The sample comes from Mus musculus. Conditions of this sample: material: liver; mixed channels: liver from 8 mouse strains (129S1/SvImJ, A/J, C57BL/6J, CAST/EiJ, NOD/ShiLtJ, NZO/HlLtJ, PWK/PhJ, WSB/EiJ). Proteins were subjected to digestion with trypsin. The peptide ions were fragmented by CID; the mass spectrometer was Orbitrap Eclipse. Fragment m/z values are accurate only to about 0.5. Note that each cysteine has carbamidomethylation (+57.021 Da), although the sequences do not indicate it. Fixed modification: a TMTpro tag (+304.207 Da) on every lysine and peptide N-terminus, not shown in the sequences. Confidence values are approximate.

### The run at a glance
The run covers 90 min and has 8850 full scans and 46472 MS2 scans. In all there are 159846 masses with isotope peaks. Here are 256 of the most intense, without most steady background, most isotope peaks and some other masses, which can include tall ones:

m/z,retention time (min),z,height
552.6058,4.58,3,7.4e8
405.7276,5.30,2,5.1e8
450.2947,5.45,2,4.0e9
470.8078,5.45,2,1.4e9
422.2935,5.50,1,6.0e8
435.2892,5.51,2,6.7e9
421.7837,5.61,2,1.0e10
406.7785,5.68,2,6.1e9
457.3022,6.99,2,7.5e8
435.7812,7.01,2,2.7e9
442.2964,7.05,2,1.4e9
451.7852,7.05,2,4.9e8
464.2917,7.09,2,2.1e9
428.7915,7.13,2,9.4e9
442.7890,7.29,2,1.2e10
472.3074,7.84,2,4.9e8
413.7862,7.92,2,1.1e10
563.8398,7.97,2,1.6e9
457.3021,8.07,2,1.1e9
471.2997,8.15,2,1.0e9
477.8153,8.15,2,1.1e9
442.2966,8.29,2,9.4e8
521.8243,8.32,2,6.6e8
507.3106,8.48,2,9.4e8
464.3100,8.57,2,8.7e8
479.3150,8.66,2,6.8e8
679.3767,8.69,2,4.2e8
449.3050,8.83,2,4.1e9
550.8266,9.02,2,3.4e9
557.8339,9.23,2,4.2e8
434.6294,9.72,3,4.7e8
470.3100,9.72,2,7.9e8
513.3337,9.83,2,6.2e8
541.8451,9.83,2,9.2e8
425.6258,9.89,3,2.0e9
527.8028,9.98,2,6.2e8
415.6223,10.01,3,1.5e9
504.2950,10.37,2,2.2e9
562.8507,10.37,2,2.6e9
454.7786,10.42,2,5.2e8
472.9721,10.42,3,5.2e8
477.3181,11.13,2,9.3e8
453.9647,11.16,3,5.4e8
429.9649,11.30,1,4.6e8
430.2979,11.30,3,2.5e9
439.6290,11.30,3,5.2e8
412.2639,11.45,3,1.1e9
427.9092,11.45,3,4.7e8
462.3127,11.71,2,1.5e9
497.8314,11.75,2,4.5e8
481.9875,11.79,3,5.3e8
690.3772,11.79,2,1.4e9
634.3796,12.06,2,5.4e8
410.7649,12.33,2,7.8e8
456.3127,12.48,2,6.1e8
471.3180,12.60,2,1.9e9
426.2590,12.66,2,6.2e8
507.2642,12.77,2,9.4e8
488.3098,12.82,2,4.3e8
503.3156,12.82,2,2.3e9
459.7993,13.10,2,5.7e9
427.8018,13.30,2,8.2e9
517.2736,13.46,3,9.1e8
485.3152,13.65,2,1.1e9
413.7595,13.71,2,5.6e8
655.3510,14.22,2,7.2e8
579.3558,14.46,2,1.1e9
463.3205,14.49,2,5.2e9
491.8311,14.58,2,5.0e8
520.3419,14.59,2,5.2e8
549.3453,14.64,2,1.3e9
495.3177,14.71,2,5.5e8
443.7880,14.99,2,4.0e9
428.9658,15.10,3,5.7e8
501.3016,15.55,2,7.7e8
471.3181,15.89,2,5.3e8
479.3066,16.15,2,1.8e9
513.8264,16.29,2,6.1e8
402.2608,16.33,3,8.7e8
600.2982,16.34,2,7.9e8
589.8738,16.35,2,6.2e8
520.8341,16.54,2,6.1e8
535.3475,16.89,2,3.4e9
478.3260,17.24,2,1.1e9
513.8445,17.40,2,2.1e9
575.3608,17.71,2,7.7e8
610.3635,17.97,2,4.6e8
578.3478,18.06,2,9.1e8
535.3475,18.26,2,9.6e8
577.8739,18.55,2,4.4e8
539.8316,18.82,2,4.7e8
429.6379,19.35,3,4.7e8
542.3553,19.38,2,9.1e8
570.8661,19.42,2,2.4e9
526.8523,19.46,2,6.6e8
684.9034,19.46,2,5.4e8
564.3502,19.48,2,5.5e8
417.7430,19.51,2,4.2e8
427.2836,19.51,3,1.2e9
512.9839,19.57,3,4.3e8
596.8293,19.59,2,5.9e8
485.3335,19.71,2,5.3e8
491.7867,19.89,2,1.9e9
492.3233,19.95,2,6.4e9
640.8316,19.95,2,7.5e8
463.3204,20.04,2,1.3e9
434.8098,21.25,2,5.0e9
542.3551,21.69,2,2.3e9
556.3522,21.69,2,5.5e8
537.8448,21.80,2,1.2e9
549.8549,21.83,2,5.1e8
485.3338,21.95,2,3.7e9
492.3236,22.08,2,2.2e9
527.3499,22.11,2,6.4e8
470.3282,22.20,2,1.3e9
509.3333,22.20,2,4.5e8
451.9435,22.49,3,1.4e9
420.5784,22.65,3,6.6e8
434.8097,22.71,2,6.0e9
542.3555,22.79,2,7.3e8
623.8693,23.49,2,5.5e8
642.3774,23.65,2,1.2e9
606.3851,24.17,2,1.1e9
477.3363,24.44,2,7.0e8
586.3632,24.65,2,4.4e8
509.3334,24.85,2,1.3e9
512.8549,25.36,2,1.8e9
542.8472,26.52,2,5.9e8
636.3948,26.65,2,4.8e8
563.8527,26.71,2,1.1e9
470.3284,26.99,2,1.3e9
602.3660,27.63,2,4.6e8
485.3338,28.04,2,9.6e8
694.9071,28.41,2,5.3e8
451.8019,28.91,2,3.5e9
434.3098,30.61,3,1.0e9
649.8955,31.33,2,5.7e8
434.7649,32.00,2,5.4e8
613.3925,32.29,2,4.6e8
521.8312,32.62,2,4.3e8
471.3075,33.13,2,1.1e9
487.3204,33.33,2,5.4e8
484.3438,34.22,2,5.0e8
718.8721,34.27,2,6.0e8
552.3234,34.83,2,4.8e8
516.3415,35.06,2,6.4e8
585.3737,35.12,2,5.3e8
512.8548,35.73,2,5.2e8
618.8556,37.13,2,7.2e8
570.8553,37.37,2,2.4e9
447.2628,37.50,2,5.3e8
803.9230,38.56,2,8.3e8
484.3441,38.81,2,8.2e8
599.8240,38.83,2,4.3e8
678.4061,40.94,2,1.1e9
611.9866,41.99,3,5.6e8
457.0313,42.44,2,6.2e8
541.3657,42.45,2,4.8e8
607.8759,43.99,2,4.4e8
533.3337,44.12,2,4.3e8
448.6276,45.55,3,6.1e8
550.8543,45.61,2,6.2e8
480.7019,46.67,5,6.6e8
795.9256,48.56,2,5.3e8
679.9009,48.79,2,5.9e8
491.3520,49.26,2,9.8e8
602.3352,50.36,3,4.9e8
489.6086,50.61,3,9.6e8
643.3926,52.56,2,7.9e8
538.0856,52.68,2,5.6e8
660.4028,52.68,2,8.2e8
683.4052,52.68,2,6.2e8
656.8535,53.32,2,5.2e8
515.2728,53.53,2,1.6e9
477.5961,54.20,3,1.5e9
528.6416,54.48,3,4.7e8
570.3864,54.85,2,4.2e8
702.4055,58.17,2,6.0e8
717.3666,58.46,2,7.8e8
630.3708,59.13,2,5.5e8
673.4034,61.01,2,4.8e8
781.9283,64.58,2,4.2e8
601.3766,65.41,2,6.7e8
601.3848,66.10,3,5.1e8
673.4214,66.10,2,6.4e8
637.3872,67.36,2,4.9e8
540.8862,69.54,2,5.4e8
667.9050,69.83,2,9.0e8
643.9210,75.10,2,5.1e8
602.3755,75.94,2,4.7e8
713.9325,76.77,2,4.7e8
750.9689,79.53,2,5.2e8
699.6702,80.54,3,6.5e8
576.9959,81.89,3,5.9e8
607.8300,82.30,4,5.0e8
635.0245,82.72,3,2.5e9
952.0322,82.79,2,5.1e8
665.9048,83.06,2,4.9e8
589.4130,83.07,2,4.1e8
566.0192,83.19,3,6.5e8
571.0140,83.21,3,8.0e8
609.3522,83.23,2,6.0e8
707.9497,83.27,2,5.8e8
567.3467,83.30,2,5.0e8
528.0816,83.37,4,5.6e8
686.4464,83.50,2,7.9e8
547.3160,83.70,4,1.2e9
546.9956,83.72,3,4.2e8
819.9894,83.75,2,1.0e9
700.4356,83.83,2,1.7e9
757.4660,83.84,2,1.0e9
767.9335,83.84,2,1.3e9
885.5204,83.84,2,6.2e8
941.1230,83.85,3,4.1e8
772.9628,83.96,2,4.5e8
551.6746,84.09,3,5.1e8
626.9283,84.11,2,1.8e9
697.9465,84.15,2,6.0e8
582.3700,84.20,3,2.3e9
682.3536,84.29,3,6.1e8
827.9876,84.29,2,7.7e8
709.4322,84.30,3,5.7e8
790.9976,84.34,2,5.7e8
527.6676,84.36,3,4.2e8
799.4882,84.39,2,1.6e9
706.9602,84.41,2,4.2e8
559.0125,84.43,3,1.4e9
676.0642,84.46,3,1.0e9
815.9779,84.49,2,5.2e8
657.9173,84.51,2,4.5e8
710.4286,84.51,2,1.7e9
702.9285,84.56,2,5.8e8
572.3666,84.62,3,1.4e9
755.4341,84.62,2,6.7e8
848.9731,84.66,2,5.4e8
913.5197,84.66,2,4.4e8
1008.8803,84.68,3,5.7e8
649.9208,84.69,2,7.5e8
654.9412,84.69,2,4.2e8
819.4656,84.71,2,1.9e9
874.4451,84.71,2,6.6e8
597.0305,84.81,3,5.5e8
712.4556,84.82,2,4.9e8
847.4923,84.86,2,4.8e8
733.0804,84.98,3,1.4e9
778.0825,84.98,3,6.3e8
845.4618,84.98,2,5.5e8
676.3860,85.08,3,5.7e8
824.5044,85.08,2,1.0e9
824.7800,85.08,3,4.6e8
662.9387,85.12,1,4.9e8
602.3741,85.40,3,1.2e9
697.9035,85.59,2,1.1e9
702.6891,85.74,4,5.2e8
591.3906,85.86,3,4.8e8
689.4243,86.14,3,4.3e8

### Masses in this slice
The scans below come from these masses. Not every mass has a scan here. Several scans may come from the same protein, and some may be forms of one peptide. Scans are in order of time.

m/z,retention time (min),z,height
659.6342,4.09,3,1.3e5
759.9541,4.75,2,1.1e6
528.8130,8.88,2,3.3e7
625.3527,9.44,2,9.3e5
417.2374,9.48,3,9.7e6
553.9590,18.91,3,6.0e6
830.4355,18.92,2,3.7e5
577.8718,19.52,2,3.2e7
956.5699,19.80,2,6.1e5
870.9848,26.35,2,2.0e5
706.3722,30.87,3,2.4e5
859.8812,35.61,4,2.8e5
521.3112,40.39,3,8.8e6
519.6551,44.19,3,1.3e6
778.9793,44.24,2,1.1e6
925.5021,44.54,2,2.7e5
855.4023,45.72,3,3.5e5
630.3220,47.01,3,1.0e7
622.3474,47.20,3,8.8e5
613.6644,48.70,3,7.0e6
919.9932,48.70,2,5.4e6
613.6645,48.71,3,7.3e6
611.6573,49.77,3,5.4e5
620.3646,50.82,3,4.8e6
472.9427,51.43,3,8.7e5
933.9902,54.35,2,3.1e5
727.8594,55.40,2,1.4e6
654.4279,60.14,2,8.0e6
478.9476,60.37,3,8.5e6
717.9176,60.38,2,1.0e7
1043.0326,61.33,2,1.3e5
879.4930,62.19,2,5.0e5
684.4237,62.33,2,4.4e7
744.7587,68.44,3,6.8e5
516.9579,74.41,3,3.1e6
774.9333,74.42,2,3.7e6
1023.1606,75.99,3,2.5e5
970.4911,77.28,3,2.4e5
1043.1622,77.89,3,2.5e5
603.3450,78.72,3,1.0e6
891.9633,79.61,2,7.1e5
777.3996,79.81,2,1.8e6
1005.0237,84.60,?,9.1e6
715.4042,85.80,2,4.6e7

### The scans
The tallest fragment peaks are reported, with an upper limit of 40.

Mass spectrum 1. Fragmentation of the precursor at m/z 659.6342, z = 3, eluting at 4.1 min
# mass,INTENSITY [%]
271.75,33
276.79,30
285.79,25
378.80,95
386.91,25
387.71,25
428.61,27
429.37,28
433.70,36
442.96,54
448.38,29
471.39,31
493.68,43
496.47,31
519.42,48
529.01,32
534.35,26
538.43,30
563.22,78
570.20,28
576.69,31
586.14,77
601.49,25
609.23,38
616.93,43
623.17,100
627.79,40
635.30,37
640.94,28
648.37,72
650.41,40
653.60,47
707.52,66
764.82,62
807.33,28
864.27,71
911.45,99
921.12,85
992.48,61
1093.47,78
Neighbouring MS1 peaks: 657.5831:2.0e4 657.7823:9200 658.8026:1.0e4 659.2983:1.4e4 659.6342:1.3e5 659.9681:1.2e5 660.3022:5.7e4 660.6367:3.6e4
Ranking:
  QHADQTANEDDSEGR, probability 99%
Protein: Bile acid receptor (Nr1h4, Q60641)
Fragment annotation: 285.79: b2^2; 378.80: b4^2; 442.96: b5^2; 448.38: y4; 529.01: b7^2; 563.22: y5; 570.20: b2; 586.14: b8^2; 650.41: b9^2; 807.33: y7; 992.48: y9; 1093.47: y10

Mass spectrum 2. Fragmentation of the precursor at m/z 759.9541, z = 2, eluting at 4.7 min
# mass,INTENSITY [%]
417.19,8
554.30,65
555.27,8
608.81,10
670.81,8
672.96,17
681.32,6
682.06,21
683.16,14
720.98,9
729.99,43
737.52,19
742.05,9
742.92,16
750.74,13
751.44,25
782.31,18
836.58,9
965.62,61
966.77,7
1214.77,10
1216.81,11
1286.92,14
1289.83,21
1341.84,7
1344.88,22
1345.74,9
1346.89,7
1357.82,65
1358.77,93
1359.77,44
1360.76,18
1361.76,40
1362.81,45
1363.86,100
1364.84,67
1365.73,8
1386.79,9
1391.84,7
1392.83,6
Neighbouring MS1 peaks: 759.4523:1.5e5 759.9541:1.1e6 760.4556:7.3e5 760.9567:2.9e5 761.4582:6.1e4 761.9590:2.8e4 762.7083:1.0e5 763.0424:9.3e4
Ranking:
  KVEHNQR, probability 99%
Protein: Cytochrome P450 2A5 (Cyp2a5, P20852) (or a close relative)
Fragment annotation: 417.19: y3; 554.30: y4; 555.27: y4 13C; 608.81: b5^2; 672.96: b6^2; 737.52: b1; 750.74: p-H2O^2; 782.31: y6; 836.58: b2; 965.62: b3; 966.77: b3 13C; 1216.81: b5; 1344.88: b6; 1345.74: b6 13C

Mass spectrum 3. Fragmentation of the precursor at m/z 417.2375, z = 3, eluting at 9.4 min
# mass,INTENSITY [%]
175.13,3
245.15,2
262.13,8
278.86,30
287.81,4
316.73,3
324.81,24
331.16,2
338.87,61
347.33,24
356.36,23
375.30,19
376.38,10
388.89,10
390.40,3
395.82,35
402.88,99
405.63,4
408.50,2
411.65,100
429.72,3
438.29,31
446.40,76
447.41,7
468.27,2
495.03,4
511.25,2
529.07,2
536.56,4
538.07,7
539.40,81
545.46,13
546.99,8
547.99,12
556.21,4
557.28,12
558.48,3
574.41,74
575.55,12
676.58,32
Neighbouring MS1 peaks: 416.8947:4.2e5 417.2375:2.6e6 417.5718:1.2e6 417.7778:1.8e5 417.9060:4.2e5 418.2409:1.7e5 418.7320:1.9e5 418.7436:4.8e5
Ranking:
  AYHQALSR, probability 99%
Protein: Perilipin-2 (Plin2, P43883)
Fragment annotation: 175.13: y1; 245.15: y2-NH3; 262.13: y2; 278.86: y5-H2O^2; 287.81: y5^2; 338.87: b3^2; 347.33: y6-H2O^2; 356.36: y6^2; 375.30: y3; 402.88: b4^2; 411.65: p-H2O^3; 446.40: y4; 447.41: y4 13C; 495.03: b6^2; 539.40: b2; 557.28: y5-NH3; 574.41: y5; 575.55: y5 13C; 676.58: b3

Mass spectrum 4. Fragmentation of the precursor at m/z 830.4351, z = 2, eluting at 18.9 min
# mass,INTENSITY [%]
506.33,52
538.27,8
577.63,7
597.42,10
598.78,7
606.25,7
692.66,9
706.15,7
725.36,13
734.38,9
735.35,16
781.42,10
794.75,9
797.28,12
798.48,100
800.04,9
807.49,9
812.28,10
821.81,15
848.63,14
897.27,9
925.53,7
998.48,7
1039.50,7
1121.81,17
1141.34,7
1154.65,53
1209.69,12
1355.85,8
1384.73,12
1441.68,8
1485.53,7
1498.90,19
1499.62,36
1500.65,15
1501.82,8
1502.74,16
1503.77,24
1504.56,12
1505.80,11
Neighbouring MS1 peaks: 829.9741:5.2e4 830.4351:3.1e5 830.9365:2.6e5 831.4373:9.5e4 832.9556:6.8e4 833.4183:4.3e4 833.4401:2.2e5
Ranking:
  PHSVSLNDTETR, probability 99%
Protein: Vesicle-associated membrane protein-associated protein A (Vapa, Q9WV55)
Fragment annotation: 506.33: y4; 725.36: b4; 735.35: y6; 812.28: b5; 821.81: p-H2O^2; 848.63: y7; 925.53: b6; 1039.50: b7; 1121.81: y10; 1154.65: b8; 1384.73: b10; 1485.53: b11

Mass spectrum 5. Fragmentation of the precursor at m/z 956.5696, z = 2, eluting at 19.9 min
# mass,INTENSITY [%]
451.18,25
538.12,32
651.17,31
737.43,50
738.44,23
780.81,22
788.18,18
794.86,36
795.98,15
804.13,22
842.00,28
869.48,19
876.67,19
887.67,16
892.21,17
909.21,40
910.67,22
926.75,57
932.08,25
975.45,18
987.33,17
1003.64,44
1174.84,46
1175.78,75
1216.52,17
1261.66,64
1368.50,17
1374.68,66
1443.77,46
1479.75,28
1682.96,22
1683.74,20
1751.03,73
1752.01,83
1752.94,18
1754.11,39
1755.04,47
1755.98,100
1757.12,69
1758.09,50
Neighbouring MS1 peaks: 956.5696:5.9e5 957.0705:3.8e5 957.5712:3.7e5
Ranking:
  KHEEELSK, probability 99%
Protein: NADPH-dependent 3-keto-steroid reductase Hsd3b5 (Hsd3b5, Q61694)
Fragment annotation: 451.18: y1; 538.12: y2; 651.17: y3; 737.43: b1; 738.44: b1 13C; 909.21: y5; 975.45: a3; 1003.64: b3; 1175.78: y7; 1261.66: b5; 1374.68: b6; 1443.77: b7-H2O

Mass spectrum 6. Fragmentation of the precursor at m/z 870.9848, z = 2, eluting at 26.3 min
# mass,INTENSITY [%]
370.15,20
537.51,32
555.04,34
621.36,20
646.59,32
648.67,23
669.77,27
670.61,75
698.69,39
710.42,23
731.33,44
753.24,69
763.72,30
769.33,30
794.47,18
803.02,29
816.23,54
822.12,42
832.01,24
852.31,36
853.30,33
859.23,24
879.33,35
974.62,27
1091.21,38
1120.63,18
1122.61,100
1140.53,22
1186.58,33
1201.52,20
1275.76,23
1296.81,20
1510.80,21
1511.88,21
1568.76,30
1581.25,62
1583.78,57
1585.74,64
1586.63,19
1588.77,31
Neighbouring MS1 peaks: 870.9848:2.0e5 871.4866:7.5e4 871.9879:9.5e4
Ranking:
  NTTEEVGSPAK, probability 90%
Protein: Terminal uridylyltransferase 7 (Tut7, Q5BLK4)
Fragment annotation: 621.36: b3; 763.72: y5; 879.33: b5; 974.62: y7-NH3; 1120.63: y8; 1122.61: b8; 1201.52: b9-H2O

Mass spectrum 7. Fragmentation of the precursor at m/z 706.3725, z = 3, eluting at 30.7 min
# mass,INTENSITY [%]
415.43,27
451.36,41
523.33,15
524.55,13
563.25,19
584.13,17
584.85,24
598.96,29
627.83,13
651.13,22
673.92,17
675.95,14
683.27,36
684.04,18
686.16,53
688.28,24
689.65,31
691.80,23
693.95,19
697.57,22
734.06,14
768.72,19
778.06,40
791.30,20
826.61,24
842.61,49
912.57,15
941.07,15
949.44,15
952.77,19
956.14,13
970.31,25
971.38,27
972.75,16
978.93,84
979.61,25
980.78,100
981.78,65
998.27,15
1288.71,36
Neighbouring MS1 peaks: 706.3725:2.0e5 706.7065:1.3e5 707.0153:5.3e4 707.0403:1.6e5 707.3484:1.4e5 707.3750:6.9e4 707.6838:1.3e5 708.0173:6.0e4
Ranking: no reliable match

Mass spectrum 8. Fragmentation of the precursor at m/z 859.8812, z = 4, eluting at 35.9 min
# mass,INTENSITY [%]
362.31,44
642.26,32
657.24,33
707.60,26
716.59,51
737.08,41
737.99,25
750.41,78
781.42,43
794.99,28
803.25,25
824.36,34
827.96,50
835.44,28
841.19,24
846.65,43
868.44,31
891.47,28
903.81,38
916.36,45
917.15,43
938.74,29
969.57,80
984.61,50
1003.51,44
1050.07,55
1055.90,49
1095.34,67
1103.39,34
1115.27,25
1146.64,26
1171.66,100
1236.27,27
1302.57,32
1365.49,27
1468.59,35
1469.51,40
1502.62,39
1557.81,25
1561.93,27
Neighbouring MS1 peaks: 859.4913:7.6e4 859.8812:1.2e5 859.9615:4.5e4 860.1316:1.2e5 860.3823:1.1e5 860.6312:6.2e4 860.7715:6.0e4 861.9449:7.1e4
Ranking:
  EDSAGAMEDEEHEAAEGEQESATTEARPR, probability 90%
Protein: DnaJ homolog subfamily C member 1 (Dnajc1, Q61712)
Fragment annotation: 657.24: y18^3; 707.60: b4 or y13-H2O^2; 716.59: y13^2; 803.25: b12^2; 824.36: y22^3; 835.44: b6; 903.81: b14^2; 916.36: y17^2; 938.74: b15^2; 1003.51: b16^2; 1055.90: b27^3; 1095.34: b8; 1171.66: y21^2; 1236.27: y22^2; 1365.49: y25^2; 1468.59: b11; 1469.51: b25^2; 1502.62: y28^2

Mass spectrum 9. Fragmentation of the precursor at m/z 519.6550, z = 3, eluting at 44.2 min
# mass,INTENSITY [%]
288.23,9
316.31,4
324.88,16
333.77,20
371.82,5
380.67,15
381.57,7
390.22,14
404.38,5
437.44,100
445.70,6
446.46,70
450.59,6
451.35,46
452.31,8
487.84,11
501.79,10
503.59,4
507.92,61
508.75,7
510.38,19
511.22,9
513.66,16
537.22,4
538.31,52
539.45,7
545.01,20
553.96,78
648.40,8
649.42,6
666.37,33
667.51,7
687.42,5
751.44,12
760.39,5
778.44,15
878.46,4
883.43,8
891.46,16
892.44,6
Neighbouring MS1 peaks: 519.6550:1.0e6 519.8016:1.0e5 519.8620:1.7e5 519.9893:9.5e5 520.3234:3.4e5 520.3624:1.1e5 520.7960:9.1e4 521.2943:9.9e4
Ranking:
  VATTTIQSK, probability 99%
Protein: Inter-alpha-trypsin inhibitor heavy chain H2 (Itih2, Q61703)
Fragment annotation: 333.77: y3^2; 380.67: b5-H2O^2; 390.22: y4^2 or b5^2; 404.38: b1; 437.44: b6-H2O^2; 446.46: b6^2; 451.35: y1; 452.31: y1 13C; 501.79: b7-H2O^2 or b7-NH3^2; 510.38: b7^2; 513.66: p-H2O^3; 538.31: y2; 539.45: y2 13C; 545.01: b8-H2O^2; 553.96: b8^2; 648.40: y3-H2O; 666.37: y3; 667.51: y3 13C; 760.39: b5-H2O; 778.44: b5; 891.46: b6; 892.44: b6 13C

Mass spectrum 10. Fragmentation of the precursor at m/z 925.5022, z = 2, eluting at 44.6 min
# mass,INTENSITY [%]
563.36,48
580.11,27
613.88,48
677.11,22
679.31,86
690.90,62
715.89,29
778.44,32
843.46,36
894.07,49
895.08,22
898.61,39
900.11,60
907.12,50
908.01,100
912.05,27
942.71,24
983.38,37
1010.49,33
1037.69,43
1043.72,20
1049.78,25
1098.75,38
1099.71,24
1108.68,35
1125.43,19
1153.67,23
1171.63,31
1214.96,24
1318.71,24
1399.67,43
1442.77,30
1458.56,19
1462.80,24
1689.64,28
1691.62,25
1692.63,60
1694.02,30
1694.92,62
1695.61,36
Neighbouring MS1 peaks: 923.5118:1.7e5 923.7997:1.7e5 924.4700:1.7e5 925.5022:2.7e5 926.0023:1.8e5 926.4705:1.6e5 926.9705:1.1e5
Ranking:
  SGMVQTEAQYK, probability 99%
Protein: Tyrosine-protein phosphatase non-receptor type 6 (Ptpn6, P29351)
Fragment annotation: 580.11: b3; 679.31: b4; 942.71: y5; 1037.69: b7; 1043.72: y6; 1108.68: b8; 1153.67: y7-H2O; 1171.63: y7; 1399.67: b10; 1458.56: y10

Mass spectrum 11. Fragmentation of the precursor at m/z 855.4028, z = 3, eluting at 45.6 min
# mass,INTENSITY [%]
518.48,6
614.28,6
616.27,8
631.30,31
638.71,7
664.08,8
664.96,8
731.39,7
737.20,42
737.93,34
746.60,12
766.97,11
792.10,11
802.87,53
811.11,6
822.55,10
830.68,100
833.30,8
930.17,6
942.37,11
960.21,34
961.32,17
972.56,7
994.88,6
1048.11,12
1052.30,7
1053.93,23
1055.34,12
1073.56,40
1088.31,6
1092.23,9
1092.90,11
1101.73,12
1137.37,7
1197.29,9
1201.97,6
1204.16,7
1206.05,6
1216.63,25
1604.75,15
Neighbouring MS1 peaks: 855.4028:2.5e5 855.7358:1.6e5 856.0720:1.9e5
Ranking:
  QADVADQQTTELPAENGETEN, probability 60%
  another sequence or form, probability 40%
Protein: Non-histone chromosomal protein HMG-14 (Hmgn1, P18608), if the peptide is right
Fragment annotation: 631.30: b9^2; 737.20: b11-H2O^2; 746.60: b11^2; 792.10: y7; 802.87: b12^2; 942.37: y9-H2O or b15-H2O^2; 960.21: y9; 961.32: y9 13C; 1055.34: y10-H2O; 1073.56: y10; 1092.90: b18-H2O^2 or b18-NH3^2; 1101.73: b18^2; 1216.63: b20^2; 1604.75: b12

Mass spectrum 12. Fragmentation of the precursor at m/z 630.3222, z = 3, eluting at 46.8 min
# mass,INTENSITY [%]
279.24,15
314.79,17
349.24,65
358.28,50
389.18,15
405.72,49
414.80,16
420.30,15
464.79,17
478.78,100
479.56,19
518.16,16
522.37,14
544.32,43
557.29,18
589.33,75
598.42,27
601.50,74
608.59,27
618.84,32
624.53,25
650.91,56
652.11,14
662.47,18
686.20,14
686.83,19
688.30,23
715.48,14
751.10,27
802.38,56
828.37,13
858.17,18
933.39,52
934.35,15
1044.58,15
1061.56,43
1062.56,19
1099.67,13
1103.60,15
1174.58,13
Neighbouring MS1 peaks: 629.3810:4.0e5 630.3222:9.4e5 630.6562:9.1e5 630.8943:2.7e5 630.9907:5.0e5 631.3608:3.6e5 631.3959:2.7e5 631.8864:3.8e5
Ranking:
  DHASIQMNVAEVDR, probability 99%
Protein: Small ribosomal subunit protein eS21 (Rps21, Q9CQR2)
Fragment annotation: 279.24: b2^2; 314.79: b3^2; 358.28: b4^2; 389.18: y3; 414.80: b5^2; 420.30: b1; 478.78: b6^2; 518.16: y4; 522.37: y9-H2O^2; 544.32: b7^2; 557.29: b2; 589.33: y5; 601.50: b8^2; 624.53: p-H2O^3; 650.91: b9^2; 686.83: b10^2; 688.30: y6; 715.48: b4; 751.10: b11^2; 802.38: y7; 828.37: b5; 858.17: b13^2; 933.39: y8; 934.35: y8 13C; 1061.56: y9; 1062.56: y9 13C; 1174.58: y10

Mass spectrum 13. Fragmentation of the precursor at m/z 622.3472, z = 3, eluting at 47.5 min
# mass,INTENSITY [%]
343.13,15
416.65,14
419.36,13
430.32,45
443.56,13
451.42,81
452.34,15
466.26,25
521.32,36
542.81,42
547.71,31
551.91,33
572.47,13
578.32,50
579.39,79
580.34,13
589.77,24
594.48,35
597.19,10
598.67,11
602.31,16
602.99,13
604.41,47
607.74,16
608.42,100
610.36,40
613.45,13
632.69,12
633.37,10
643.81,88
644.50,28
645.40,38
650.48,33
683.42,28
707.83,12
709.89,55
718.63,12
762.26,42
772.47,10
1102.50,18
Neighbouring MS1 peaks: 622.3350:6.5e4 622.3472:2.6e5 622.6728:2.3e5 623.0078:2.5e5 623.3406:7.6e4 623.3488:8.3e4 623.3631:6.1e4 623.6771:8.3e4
Ranking:
  NPT(fo)PGSSELAQK, probability 65%
  NPTPGS(fo)SELAQK, probability 15%
  NPTPGSS(fo)ELAQK, probability 5%
  another sequence or form, probability 15%
Protein: Arylacetamide deacetylase (Aadac, Q99PG0)
Fragment annotation, taking the likeliest candidate: 419.36: b1; 451.42: y1; 452.34: y1 13C; 542.81: b8-H2O^2; 551.91: b8^2; 579.39: y2; 580.34: y2 13C; 608.42: b9^2; 633.37: y3-NH3; 643.81: b10^2; 645.40: b3; 650.48: y3; 707.83: b11^2; 1102.50: b8

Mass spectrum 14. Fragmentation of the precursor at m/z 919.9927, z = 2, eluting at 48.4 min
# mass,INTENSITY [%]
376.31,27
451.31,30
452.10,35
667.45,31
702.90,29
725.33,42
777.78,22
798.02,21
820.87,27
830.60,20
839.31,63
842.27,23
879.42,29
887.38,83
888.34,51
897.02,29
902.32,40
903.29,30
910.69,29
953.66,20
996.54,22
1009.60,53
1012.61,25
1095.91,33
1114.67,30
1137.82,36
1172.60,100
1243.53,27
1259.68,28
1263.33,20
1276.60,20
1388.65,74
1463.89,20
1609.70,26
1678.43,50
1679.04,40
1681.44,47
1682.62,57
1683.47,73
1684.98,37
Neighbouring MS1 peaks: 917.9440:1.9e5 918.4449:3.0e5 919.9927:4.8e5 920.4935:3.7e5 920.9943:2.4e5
Ranking:
  AYGENIGYSEK, probability 99%
Protein: Sodium/potassium-transporting ATPase subunit beta-1 (Atp1b1, P14094)
Fragment annotation: 376.31: b1; 451.31: y1; 667.45: y3; 725.33: b4; 830.60: y4; 839.31: b5; 887.38: y5; 888.34: y5 13C; 910.69: p-H2O^2; 1009.60: b7; 1114.67: y7; 1172.60: b8; 1243.53: y8; 1259.68: b9; 1388.65: b10; 1463.89: y10

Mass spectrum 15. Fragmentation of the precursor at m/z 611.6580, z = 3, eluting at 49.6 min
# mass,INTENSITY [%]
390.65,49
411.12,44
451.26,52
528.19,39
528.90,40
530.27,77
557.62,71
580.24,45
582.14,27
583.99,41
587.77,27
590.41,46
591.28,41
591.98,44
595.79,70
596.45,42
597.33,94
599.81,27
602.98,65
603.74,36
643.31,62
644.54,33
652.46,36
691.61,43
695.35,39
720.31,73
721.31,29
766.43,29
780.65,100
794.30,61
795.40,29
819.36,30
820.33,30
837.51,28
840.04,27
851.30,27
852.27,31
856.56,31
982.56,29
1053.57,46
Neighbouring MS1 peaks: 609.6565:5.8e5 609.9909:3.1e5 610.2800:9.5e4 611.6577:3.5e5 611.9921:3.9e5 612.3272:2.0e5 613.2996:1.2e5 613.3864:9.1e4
Ranking:
  DGQDVYAHLVQQR, probability 99%
Protein: Antigen peptide transporter 2 (Tap2, P36371)
Fragment annotation: 390.65: y6^2; 530.27: y4; 557.62: y9^2; 595.79: b8^2; 643.31: y5; 652.46: b9^2; 720.31: b4; 721.31: b4 13C; 819.36: b5; 851.30: y7; 982.56: b6; 1053.57: b7

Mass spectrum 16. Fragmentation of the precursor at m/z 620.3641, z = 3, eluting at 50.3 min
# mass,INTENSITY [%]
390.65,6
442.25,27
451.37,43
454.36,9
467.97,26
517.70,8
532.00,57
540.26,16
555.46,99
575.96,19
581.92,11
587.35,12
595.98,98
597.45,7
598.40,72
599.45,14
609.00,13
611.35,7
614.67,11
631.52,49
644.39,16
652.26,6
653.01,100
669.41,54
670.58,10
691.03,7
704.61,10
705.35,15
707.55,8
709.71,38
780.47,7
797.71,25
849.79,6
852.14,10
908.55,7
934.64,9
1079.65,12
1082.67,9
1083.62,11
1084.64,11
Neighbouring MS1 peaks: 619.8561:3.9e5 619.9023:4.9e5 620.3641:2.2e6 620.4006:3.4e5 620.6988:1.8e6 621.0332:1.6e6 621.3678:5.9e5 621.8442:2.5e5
Ranking:
  HLPGPQQQAFK, probability 99%
Protein: Cytochrome P450 2A5 (Cyp2a5, P20852) (or a close relative)
Fragment annotation: 442.25: b1; 451.37: y1; 467.97: b6^2; 532.00: b7^2; 555.46: b2; 575.96: y7^2; 595.98: b8^2; 598.40: y2; 599.45: y2 13C; 614.67: p-H2O^3; 631.52: b9^2; 653.01: y9^2; 669.41: y3; 670.58: y3 13C; 705.35: b10^2; 709.71: y10^2; 780.47: y4-NH3; 797.71: y4; 908.55: y5-NH3; 934.64: b6

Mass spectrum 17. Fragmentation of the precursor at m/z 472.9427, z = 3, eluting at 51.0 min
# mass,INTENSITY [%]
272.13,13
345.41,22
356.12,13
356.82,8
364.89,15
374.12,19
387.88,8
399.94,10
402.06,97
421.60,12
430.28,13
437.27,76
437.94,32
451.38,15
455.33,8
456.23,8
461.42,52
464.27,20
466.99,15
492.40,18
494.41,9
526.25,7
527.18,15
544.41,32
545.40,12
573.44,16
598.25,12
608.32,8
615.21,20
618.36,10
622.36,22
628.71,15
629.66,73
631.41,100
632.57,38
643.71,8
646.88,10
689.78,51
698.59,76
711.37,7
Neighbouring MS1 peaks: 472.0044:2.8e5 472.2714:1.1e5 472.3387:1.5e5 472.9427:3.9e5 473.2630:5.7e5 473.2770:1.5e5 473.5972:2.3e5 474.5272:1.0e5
Ranking:
  EALALANGTPR, probability 99%
Protein: Aldehyde dehydrogenase family 16 member A1 (Aldh16a1, Q571I9)
Fragment annotation: 272.13: y2; 364.89: y7^2; 402.06: b5^2; 430.28: y4; 437.27: b6^2; 466.99: p-H2O^3; 492.40: y10^2; 494.41: b7^2; 526.25: y5-H2O; 544.41: y5; 545.40: y5 13C; 573.44: b9^2; 615.21: y6; 618.36: b3; 711.37: y7-NH3

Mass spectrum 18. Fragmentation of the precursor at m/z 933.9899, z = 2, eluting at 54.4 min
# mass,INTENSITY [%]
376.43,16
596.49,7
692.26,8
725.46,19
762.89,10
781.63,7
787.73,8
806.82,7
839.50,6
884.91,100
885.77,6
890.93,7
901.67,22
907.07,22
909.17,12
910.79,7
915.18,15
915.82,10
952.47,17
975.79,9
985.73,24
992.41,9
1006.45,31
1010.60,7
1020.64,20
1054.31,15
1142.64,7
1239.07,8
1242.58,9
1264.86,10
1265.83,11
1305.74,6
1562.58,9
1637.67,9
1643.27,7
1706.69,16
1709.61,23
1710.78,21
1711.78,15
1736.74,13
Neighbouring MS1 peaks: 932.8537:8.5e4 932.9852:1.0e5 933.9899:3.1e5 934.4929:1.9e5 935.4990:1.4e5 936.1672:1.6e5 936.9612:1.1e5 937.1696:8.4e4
Ranking:
  AYGENIGYS(fo)EK, probability 35%
  another sequence or form, probability 65%
Protein: Sodium/potassium-transporting ATPase subunit beta-1 (Atp1b1, P14094), if the peptide is right
Fragment annotation: 376.43: b1; 596.49: b3; 725.46: b4; 839.50: b5; 915.82: y5; 952.47: b6; 1010.60: y6-H2O; 1142.64: y7

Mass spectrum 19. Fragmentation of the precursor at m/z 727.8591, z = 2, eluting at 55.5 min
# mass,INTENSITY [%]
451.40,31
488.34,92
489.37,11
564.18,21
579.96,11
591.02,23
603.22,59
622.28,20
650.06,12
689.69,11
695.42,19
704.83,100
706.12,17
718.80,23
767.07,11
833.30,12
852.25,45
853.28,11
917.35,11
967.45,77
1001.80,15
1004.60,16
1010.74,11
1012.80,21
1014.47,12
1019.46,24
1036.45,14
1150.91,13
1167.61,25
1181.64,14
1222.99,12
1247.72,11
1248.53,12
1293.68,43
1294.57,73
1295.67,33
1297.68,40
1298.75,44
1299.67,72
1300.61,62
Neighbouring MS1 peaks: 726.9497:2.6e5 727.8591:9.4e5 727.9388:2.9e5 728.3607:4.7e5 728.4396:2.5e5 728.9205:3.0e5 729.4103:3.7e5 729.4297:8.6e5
Ranking:
  MGES(fo)DDSILR, probability 90%
Protein: Small ribosomal subunit protein eS21 (Rps21, Q9CQR2)
Fragment annotation: 488.34: y4; 489.37: y4 13C; 603.22: y5; 622.28: b3; 718.80: p-H2O^2; 833.30: y7; 852.25: b5; 853.28: b5 13C; 967.45: b6; 1019.46: y9; 1036.45: b7-H2O; 1167.61: b8

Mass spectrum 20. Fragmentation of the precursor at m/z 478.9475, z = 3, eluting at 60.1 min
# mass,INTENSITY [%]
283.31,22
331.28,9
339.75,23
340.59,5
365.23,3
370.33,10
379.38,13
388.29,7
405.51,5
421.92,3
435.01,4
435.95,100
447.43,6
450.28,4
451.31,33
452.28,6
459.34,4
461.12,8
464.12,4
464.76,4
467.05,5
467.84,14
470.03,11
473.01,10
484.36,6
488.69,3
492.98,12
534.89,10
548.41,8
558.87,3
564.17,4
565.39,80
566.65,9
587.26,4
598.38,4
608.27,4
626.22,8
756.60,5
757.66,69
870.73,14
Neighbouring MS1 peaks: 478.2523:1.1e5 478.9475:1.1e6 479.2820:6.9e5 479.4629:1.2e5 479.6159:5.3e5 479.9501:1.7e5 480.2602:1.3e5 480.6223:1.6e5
Ranking:
  YASMINK, probability 99%
Protein: NADH dehydrogenase [ubiquinone] 1 alpha subcomplex subunit 3 (Ndufa3, Q9CQ91)
Fragment annotation: 283.31: y2^2; 339.75: y3^2; 370.33: b4-H2O^2; 379.38: b4^2; 405.51: y4^2; 435.95: b5^2; 451.31: y1; 452.28: y1 13C; 473.01: p-H2O^3; 492.98: b6^2; 548.41: y2-NH3; 565.39: y2; 598.38: a3; 608.27: b3-H2O; 626.22: b3; 757.66: b4; 870.73: b5

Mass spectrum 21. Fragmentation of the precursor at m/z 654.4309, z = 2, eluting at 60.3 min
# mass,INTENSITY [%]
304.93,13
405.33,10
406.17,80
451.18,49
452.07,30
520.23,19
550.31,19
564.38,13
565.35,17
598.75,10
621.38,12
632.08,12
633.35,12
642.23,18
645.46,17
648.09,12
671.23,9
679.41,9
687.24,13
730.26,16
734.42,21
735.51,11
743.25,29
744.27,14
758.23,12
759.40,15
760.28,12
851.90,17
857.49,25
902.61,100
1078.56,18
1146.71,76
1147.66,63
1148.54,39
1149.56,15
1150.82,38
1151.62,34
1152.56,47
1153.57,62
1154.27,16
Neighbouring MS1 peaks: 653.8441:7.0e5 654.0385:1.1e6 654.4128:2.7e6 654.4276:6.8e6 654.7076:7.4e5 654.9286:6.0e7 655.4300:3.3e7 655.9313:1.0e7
Ranking:
  TPALAVK, probability 98%
Protein: Ferroportin (Slc40a1, Q9JHI9)
Fragment annotation: 406.17: b1; 451.18: y1; 550.31: y2; 621.38: y3; 645.46: p-H2O^2; 687.24: b4; 734.42: y4; 735.51: y4 13C; 857.49: b6; 902.61: y6

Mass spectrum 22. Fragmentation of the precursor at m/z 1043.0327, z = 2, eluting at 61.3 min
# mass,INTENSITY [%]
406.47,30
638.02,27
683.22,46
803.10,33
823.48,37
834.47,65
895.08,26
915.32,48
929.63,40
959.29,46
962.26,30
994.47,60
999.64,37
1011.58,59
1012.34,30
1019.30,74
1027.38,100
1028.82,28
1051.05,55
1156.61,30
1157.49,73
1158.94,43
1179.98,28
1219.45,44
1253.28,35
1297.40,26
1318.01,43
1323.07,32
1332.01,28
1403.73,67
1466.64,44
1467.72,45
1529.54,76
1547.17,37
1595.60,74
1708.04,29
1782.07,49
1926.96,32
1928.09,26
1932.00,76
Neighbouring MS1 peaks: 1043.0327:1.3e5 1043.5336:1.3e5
Ranking:
  GQESEYGNITYPPAVR, probability 90%
Protein: Tyrosine-protein phosphatase non-receptor type 6 (Ptpn6, P29351)
Fragment annotation: 803.10: y7; 1466.64: y13; 1467.72: y13 13C; 1595.60: y14

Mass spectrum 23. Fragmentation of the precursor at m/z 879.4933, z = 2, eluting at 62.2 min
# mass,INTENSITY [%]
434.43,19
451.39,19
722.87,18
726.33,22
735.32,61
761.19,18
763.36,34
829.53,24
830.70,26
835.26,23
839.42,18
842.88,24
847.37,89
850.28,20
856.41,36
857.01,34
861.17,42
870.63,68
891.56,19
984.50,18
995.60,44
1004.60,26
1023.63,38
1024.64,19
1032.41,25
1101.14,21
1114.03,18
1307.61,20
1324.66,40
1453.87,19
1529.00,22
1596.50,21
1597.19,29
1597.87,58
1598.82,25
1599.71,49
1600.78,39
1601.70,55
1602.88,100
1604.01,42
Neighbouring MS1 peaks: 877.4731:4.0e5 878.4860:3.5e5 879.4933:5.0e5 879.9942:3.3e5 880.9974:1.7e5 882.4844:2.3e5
Ranking:
  EVS(fo)DGVLTSSK, probability 60%
  EVSDGVLTS(fo)SK, probability 5%
  EVSDGVLTSS(fo)K, probability 5%
  EVSDGVLT(fo)SSK, probability 5%
  another sequence or form, probability 25%
Protein: Perilipin-2 (Plin2, P43883)
Fragment annotation, taking the likeliest candidate: 434.43: b1 or y1-NH3; 451.39: y1; 726.33: y4; 735.32: a4; 763.36: b4; 839.42: y5; 870.63: p-H2O^2; 995.60: y7; 1004.60: a7; 1032.41: b7; 1307.61: b10; 1324.66: y10

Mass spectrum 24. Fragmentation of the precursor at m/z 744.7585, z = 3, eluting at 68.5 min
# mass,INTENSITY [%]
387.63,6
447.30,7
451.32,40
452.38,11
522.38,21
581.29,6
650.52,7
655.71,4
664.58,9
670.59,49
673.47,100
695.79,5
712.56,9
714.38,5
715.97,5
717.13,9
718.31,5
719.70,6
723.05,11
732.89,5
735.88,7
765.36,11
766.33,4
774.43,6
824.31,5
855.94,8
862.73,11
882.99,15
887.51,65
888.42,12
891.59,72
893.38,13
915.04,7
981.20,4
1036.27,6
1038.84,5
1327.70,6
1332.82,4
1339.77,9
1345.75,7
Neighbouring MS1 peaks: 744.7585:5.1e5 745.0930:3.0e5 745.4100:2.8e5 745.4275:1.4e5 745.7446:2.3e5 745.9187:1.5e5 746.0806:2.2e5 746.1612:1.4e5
Ranking:
  VNAQGLPQNIQDQAK, probability 99%
Protein: Perilipin-2 (Plin2, P43883)
Fragment annotation: 447.30: y5^2; 451.32: y1; 452.38: y1 13C; 522.38: y2; 650.52: y3; 664.58: y9-H2O^2; 670.59: b10^2; 673.47: y9^2; 765.36: y4; 766.33: y4 13C; 774.43: b5; 855.94: b13^2; 887.51: b6; 888.42: b6 13C; 891.59: b14^2; 893.38: y5; 915.04: y14^2; 1327.70: y9-H2O; 1339.77: b10; 1345.75: y9

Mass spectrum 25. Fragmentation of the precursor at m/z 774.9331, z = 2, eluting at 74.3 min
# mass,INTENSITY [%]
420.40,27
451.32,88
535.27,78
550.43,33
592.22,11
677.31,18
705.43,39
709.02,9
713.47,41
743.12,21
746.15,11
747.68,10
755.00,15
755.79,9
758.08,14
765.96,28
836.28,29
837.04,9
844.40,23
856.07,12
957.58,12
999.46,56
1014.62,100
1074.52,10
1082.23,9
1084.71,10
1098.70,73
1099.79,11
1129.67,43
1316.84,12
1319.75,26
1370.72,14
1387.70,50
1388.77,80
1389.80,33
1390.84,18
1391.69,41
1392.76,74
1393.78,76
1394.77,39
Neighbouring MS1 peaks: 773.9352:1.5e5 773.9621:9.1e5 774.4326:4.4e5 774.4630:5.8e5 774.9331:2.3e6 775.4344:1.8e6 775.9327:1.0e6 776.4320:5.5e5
Ranking:
  DDGLMYVK, probability 99%
Protein: Arylacetamide deacetylase (Aadac, Q99PG0)
Fragment annotation: 420.40: b1; 451.32: y1; 535.27: b2; 550.43: y2; 592.22: b3; 705.43: b4; 713.47: y3; 765.96: p-H2O^2; 836.28: b5; 844.40: y4; 957.58: y5; 999.46: b6; 1014.62: y6; 1098.70: b7; 1099.79: b7 13C; 1129.67: y7

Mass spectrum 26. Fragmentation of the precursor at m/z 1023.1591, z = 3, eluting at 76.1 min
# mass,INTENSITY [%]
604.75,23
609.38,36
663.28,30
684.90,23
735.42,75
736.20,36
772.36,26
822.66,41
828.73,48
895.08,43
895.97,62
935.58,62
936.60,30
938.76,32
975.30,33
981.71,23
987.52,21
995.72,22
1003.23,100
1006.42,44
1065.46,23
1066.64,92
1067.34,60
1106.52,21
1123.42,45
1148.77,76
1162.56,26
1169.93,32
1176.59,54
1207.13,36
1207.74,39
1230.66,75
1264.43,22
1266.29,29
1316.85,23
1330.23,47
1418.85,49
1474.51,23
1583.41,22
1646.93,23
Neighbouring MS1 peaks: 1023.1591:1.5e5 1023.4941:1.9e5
Ranking:
  MLADSPPQDHSCCSGALYYGTK with an M+1 precursor, probability 85%
  another sequence or form, probability 15%
Protein: Inter-alpha-trypsin inhibitor heavy chain H2 (Itih2, Q61703)
Fragment annotation: 609.38: y3; 735.42: b4; 772.36: y4; 822.66: b12^2; 935.58: y5; 936.60: y5 13C; 1065.46: y16-H2O^2; 1066.64: b17^2; 1123.42: y17^2; 1176.59: y8

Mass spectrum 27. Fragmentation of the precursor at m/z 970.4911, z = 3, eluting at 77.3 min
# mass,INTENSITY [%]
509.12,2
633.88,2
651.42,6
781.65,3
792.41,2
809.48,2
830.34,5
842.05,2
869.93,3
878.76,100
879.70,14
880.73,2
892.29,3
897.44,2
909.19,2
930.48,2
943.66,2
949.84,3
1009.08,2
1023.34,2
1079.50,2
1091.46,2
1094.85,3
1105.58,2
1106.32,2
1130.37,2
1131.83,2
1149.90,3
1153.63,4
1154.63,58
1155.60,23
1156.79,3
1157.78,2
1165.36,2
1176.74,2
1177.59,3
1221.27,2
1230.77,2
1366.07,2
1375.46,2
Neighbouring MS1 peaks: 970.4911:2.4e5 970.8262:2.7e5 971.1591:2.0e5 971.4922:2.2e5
Ranking:
  GGSTGGGGGFDPPPAYHEVVDAEK, probability 90%
Protein: Ubiquitin carboxyl-terminal hydrolase 24 (Usp24, B1AY13)
Fragment annotation: 651.42: y3; 781.65: y11^2; 878.76: y13^2; 1023.34: b19^2; 1130.37: b21^2; 1154.63: b11; 1155.60: b11 13C; 1230.77: y8

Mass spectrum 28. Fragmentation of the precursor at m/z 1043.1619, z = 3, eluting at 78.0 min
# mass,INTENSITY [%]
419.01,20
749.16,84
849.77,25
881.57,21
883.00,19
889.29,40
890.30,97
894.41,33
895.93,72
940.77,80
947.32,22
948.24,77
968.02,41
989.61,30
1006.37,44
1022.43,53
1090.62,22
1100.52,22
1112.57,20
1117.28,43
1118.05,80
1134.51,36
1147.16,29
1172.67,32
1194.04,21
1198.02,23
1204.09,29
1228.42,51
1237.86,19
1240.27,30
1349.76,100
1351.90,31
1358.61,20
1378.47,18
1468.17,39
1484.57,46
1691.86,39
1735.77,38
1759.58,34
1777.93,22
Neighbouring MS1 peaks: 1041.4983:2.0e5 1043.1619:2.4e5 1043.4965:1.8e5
Ranking:
  ALYLEPSDGVSPTQETGEAQSQDDER with an M+1 precursor, probability 90%
Protein: Myotubularin-related protein 5 (Sbf1, Q6ZPE2)
Fragment annotation: 419.01: y3; 749.16: y6; 881.57: b14^2; 889.29: y16^2; 894.41: b5; 948.24: y8; 1117.28: y21^2; 1134.51: y10; 1237.86: y23^2; 1349.76: b10; 1777.93: y16

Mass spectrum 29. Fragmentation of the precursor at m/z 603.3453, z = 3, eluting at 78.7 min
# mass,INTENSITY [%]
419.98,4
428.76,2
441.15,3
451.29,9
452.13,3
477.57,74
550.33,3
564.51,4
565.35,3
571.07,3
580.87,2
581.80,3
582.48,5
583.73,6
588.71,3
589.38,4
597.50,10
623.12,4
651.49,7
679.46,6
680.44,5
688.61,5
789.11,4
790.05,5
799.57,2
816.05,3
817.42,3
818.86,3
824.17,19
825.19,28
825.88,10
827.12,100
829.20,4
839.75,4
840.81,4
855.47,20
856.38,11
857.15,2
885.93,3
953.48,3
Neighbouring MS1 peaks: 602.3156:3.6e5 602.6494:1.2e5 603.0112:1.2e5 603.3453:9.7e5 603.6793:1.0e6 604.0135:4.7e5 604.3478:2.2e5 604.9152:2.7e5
Ranking:
  FRTEDGFSLK, probability 99%
Protein: Antithrombin-III (Serpinc1, P32261)
Fragment annotation: 451.29: y1; 452.13: y1 13C; 477.57: b5^2; 550.33: y7^2; 564.51: y2; 597.50: p-H2O^3; 651.49: y3; 855.47: y5; 856.38: y5 13C; 953.48: b5

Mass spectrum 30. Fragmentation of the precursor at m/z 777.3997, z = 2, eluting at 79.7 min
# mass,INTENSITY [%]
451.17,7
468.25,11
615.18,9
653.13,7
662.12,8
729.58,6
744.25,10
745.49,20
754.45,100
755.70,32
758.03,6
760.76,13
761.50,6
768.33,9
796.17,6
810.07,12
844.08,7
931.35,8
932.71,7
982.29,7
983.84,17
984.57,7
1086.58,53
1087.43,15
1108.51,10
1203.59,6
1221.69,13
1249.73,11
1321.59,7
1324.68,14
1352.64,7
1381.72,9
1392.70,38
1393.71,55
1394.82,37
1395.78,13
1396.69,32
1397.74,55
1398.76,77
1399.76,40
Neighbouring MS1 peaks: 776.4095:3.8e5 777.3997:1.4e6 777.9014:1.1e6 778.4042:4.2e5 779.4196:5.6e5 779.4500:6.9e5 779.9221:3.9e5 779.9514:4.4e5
Ranking:
  YFNS(fo)YTLTGR, probability 30%
  YFNSYT(fo)LTGR, probability 10%
  another sequence or form, probability 60%
Protein: ATP synthase F(0) complex subunit k, mitochondrial (Atp5mk, Q78IK2), if the peptide is right
Fragment annotation, taking the likeliest candidate: 468.25: b1; 615.18: b2; 729.58: b3; 768.33: p-H2O^2; 1086.58: y9; 1087.43: y9 13C; 1108.51: b6; 1203.59: b7-H2O; 1221.69: b7

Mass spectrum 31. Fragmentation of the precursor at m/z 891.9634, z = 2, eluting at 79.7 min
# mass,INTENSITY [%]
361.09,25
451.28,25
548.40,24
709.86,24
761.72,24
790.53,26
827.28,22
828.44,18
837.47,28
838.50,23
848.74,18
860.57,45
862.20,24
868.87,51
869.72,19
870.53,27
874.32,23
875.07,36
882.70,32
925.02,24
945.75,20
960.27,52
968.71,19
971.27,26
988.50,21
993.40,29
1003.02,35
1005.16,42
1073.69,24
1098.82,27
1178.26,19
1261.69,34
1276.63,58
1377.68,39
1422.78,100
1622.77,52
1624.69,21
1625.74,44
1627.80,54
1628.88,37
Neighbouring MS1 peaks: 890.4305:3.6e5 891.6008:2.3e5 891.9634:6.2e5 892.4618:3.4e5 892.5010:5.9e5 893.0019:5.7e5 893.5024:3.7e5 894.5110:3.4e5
Ranking:
  TTPSVVAFT(fo)ADGER, probability 35%
  another sequence or form, probability 65%
Protein: Stress-70 protein, mitochondrial (Hspa9, P38647), if the peptide is right
Fragment annotation: 361.09: y3; 790.53: b5; 882.70: p-H2O^2; 993.40: y9; 1276.63: y12; 1377.68: y13; 1422.78: b11

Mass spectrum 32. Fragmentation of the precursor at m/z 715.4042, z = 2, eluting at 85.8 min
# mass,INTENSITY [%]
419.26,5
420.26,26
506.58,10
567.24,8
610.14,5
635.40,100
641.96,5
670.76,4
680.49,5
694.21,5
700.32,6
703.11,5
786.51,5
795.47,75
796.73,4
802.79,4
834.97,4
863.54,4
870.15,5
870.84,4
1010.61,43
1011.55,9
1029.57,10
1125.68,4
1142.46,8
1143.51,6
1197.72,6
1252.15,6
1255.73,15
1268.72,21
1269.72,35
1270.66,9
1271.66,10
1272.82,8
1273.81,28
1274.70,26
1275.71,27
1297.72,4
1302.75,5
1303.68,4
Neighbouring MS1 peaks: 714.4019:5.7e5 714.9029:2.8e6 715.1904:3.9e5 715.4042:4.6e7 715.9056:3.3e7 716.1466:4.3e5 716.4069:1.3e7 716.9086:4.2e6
Ranking:
  DFIDSFLIR, probability 99%
Protein: Cytochrome P450 2A5 (Cyp2a5, P20852) (or a close relative)
Fragment annotation: 420.26: b1; 567.24: b2; 635.40: y5; 680.49: b3; 795.47: b4; 863.54: y7; 1010.61: y8; 1029.57: b6; 1255.73: b8

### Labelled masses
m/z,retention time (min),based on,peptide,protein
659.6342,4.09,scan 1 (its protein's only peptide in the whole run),QHADQTANEDDSEGR,Nr1h4 (rests on one peptide)
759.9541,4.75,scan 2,KVEHNQR,Cyp2a5 (or a close relative)
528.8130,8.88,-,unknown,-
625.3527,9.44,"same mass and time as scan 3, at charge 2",AYHQALSR,Plin2
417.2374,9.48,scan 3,AYHQALSR,Plin2
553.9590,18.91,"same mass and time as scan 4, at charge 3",PHSVSLNDTETR,Vapa
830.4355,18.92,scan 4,PHSVSLNDTETR,Vapa
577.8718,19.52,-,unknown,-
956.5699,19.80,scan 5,KHEEELSK,Hsd3b5
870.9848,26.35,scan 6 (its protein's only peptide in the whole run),NTTEEVGSPAK,Tut7 (rests on one peptide)
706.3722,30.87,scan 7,unknown,-
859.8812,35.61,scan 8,EDSAGAMEDEEHEAAEGEQESATTEARPR,Dnajc1
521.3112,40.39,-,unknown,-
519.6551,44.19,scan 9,VATTTIQSK,Itih2
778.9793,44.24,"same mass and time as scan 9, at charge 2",VATTTIQSK,Itih2
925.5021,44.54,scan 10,SGMVQTEAQYK,Ptpn6
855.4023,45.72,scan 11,QADVADQQTTELPAENGETEN (uncertain),"Hmgn1, if the peptide is right"
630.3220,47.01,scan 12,DHASIQMNVAEVDR,Rps21
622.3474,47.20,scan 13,NPT(fo)PGSSELAQK (site uncertain),Aadac
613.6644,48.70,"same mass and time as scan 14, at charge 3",AYGENIGYSEK,Atp1b1
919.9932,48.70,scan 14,AYGENIGYSEK,Atp1b1
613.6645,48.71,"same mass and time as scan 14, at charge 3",AYGENIGYSEK,Atp1b1
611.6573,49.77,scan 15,DGQDVYAHLVQQR,Tap2
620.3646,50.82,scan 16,HLPGPQQQAFK,Cyp2a5 (or a close relative)
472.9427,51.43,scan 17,EALALANGTPR,Aldh16a1
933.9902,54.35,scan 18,AYGENIGYS(fo)EK (only a guess),"Atp1b1, if the peptide is right"
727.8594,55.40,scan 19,MGES(fo)DDSILR,Rps21
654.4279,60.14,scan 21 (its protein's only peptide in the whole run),TPALAVK,Slc40a1 (rests on one peptide)
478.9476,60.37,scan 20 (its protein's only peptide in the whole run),YASMINK,Ndufa3 (rests on one peptide)
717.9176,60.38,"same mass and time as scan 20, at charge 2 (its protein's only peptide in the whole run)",YASMINK,Ndufa3 (rests on one peptide)
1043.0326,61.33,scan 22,GQESEYGNITYPPAVR,Ptpn6
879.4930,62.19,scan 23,EVS(fo)DGVLTSSK (site uncertain),Plin2
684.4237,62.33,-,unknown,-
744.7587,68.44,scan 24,VNAQGLPQNIQDQAK,Plin2
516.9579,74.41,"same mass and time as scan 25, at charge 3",DDGLMYVK,Aadac
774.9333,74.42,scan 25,DDGLMYVK,Aadac
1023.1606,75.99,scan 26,MLADSPPQDHSCCSGALYYGTK with an M+1 precursor,Itih2
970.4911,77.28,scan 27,GGSTGGGGGFDPPPAYHEVVDAEK,Usp24
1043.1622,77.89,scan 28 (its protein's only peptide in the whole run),ALYLEPSDGVSPTQETGEAQSQDDER with an M+1 precursor,Sbf1 (rests on one peptide)
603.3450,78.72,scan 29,FRTEDGFSLK,Serpinc1
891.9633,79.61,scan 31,TTPSVVAFT(fo)ADGER (only a guess),"Hspa9, if the peptide is right"
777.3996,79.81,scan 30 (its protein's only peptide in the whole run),YFNS(fo)YTLTGR (only a guess),"Atp5mk, if the peptide is right (rests on one peptide)"
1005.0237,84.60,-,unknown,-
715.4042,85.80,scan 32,DFIDSFLIR,Cyp2a5 (or a close relative)

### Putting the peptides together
- Scans 2, 16 and 32: 3 peptides of Cytochrome P450 2A5 (Cyp2a5, P20852). These scans cover residues 229-239, 251-257 and 266-274 of its 494 residues. Each could also come from a close relative.
- Scans 3, 23 and 24: 3 peptides of Perilipin-2 (Plin2, P43883). These scans cover residues 229-236, 328-342 and 363-373 of its 425 residues.
- Scans 9 and 26: 2 peptides of Inter-alpha-trypsin inhibitor heavy chain H2 (Itih2, Q61703). These scans cover residues 85-93 and 639-660 of its 946 residues.
- Scans 10 and 22: 2 peptides of Tyrosine-protein phosphatase non-receptor type 6 (Ptpn6, P29351). These scans cover residues 496-506 and 531-546 of its 595 residues.
- Scans 12 and 19: 2 peptides of Small ribosomal subunit protein eS21 (Rps21, Q9CQR2). These scans cover residues 28-41 and 62-71 of its 83 residues.
- Scans 13 and 25: 2 peptides of Arylacetamide deacetylase (Aadac, Q99PG0). These scans cover residues 298-309 and 346-353 of its 398 residues.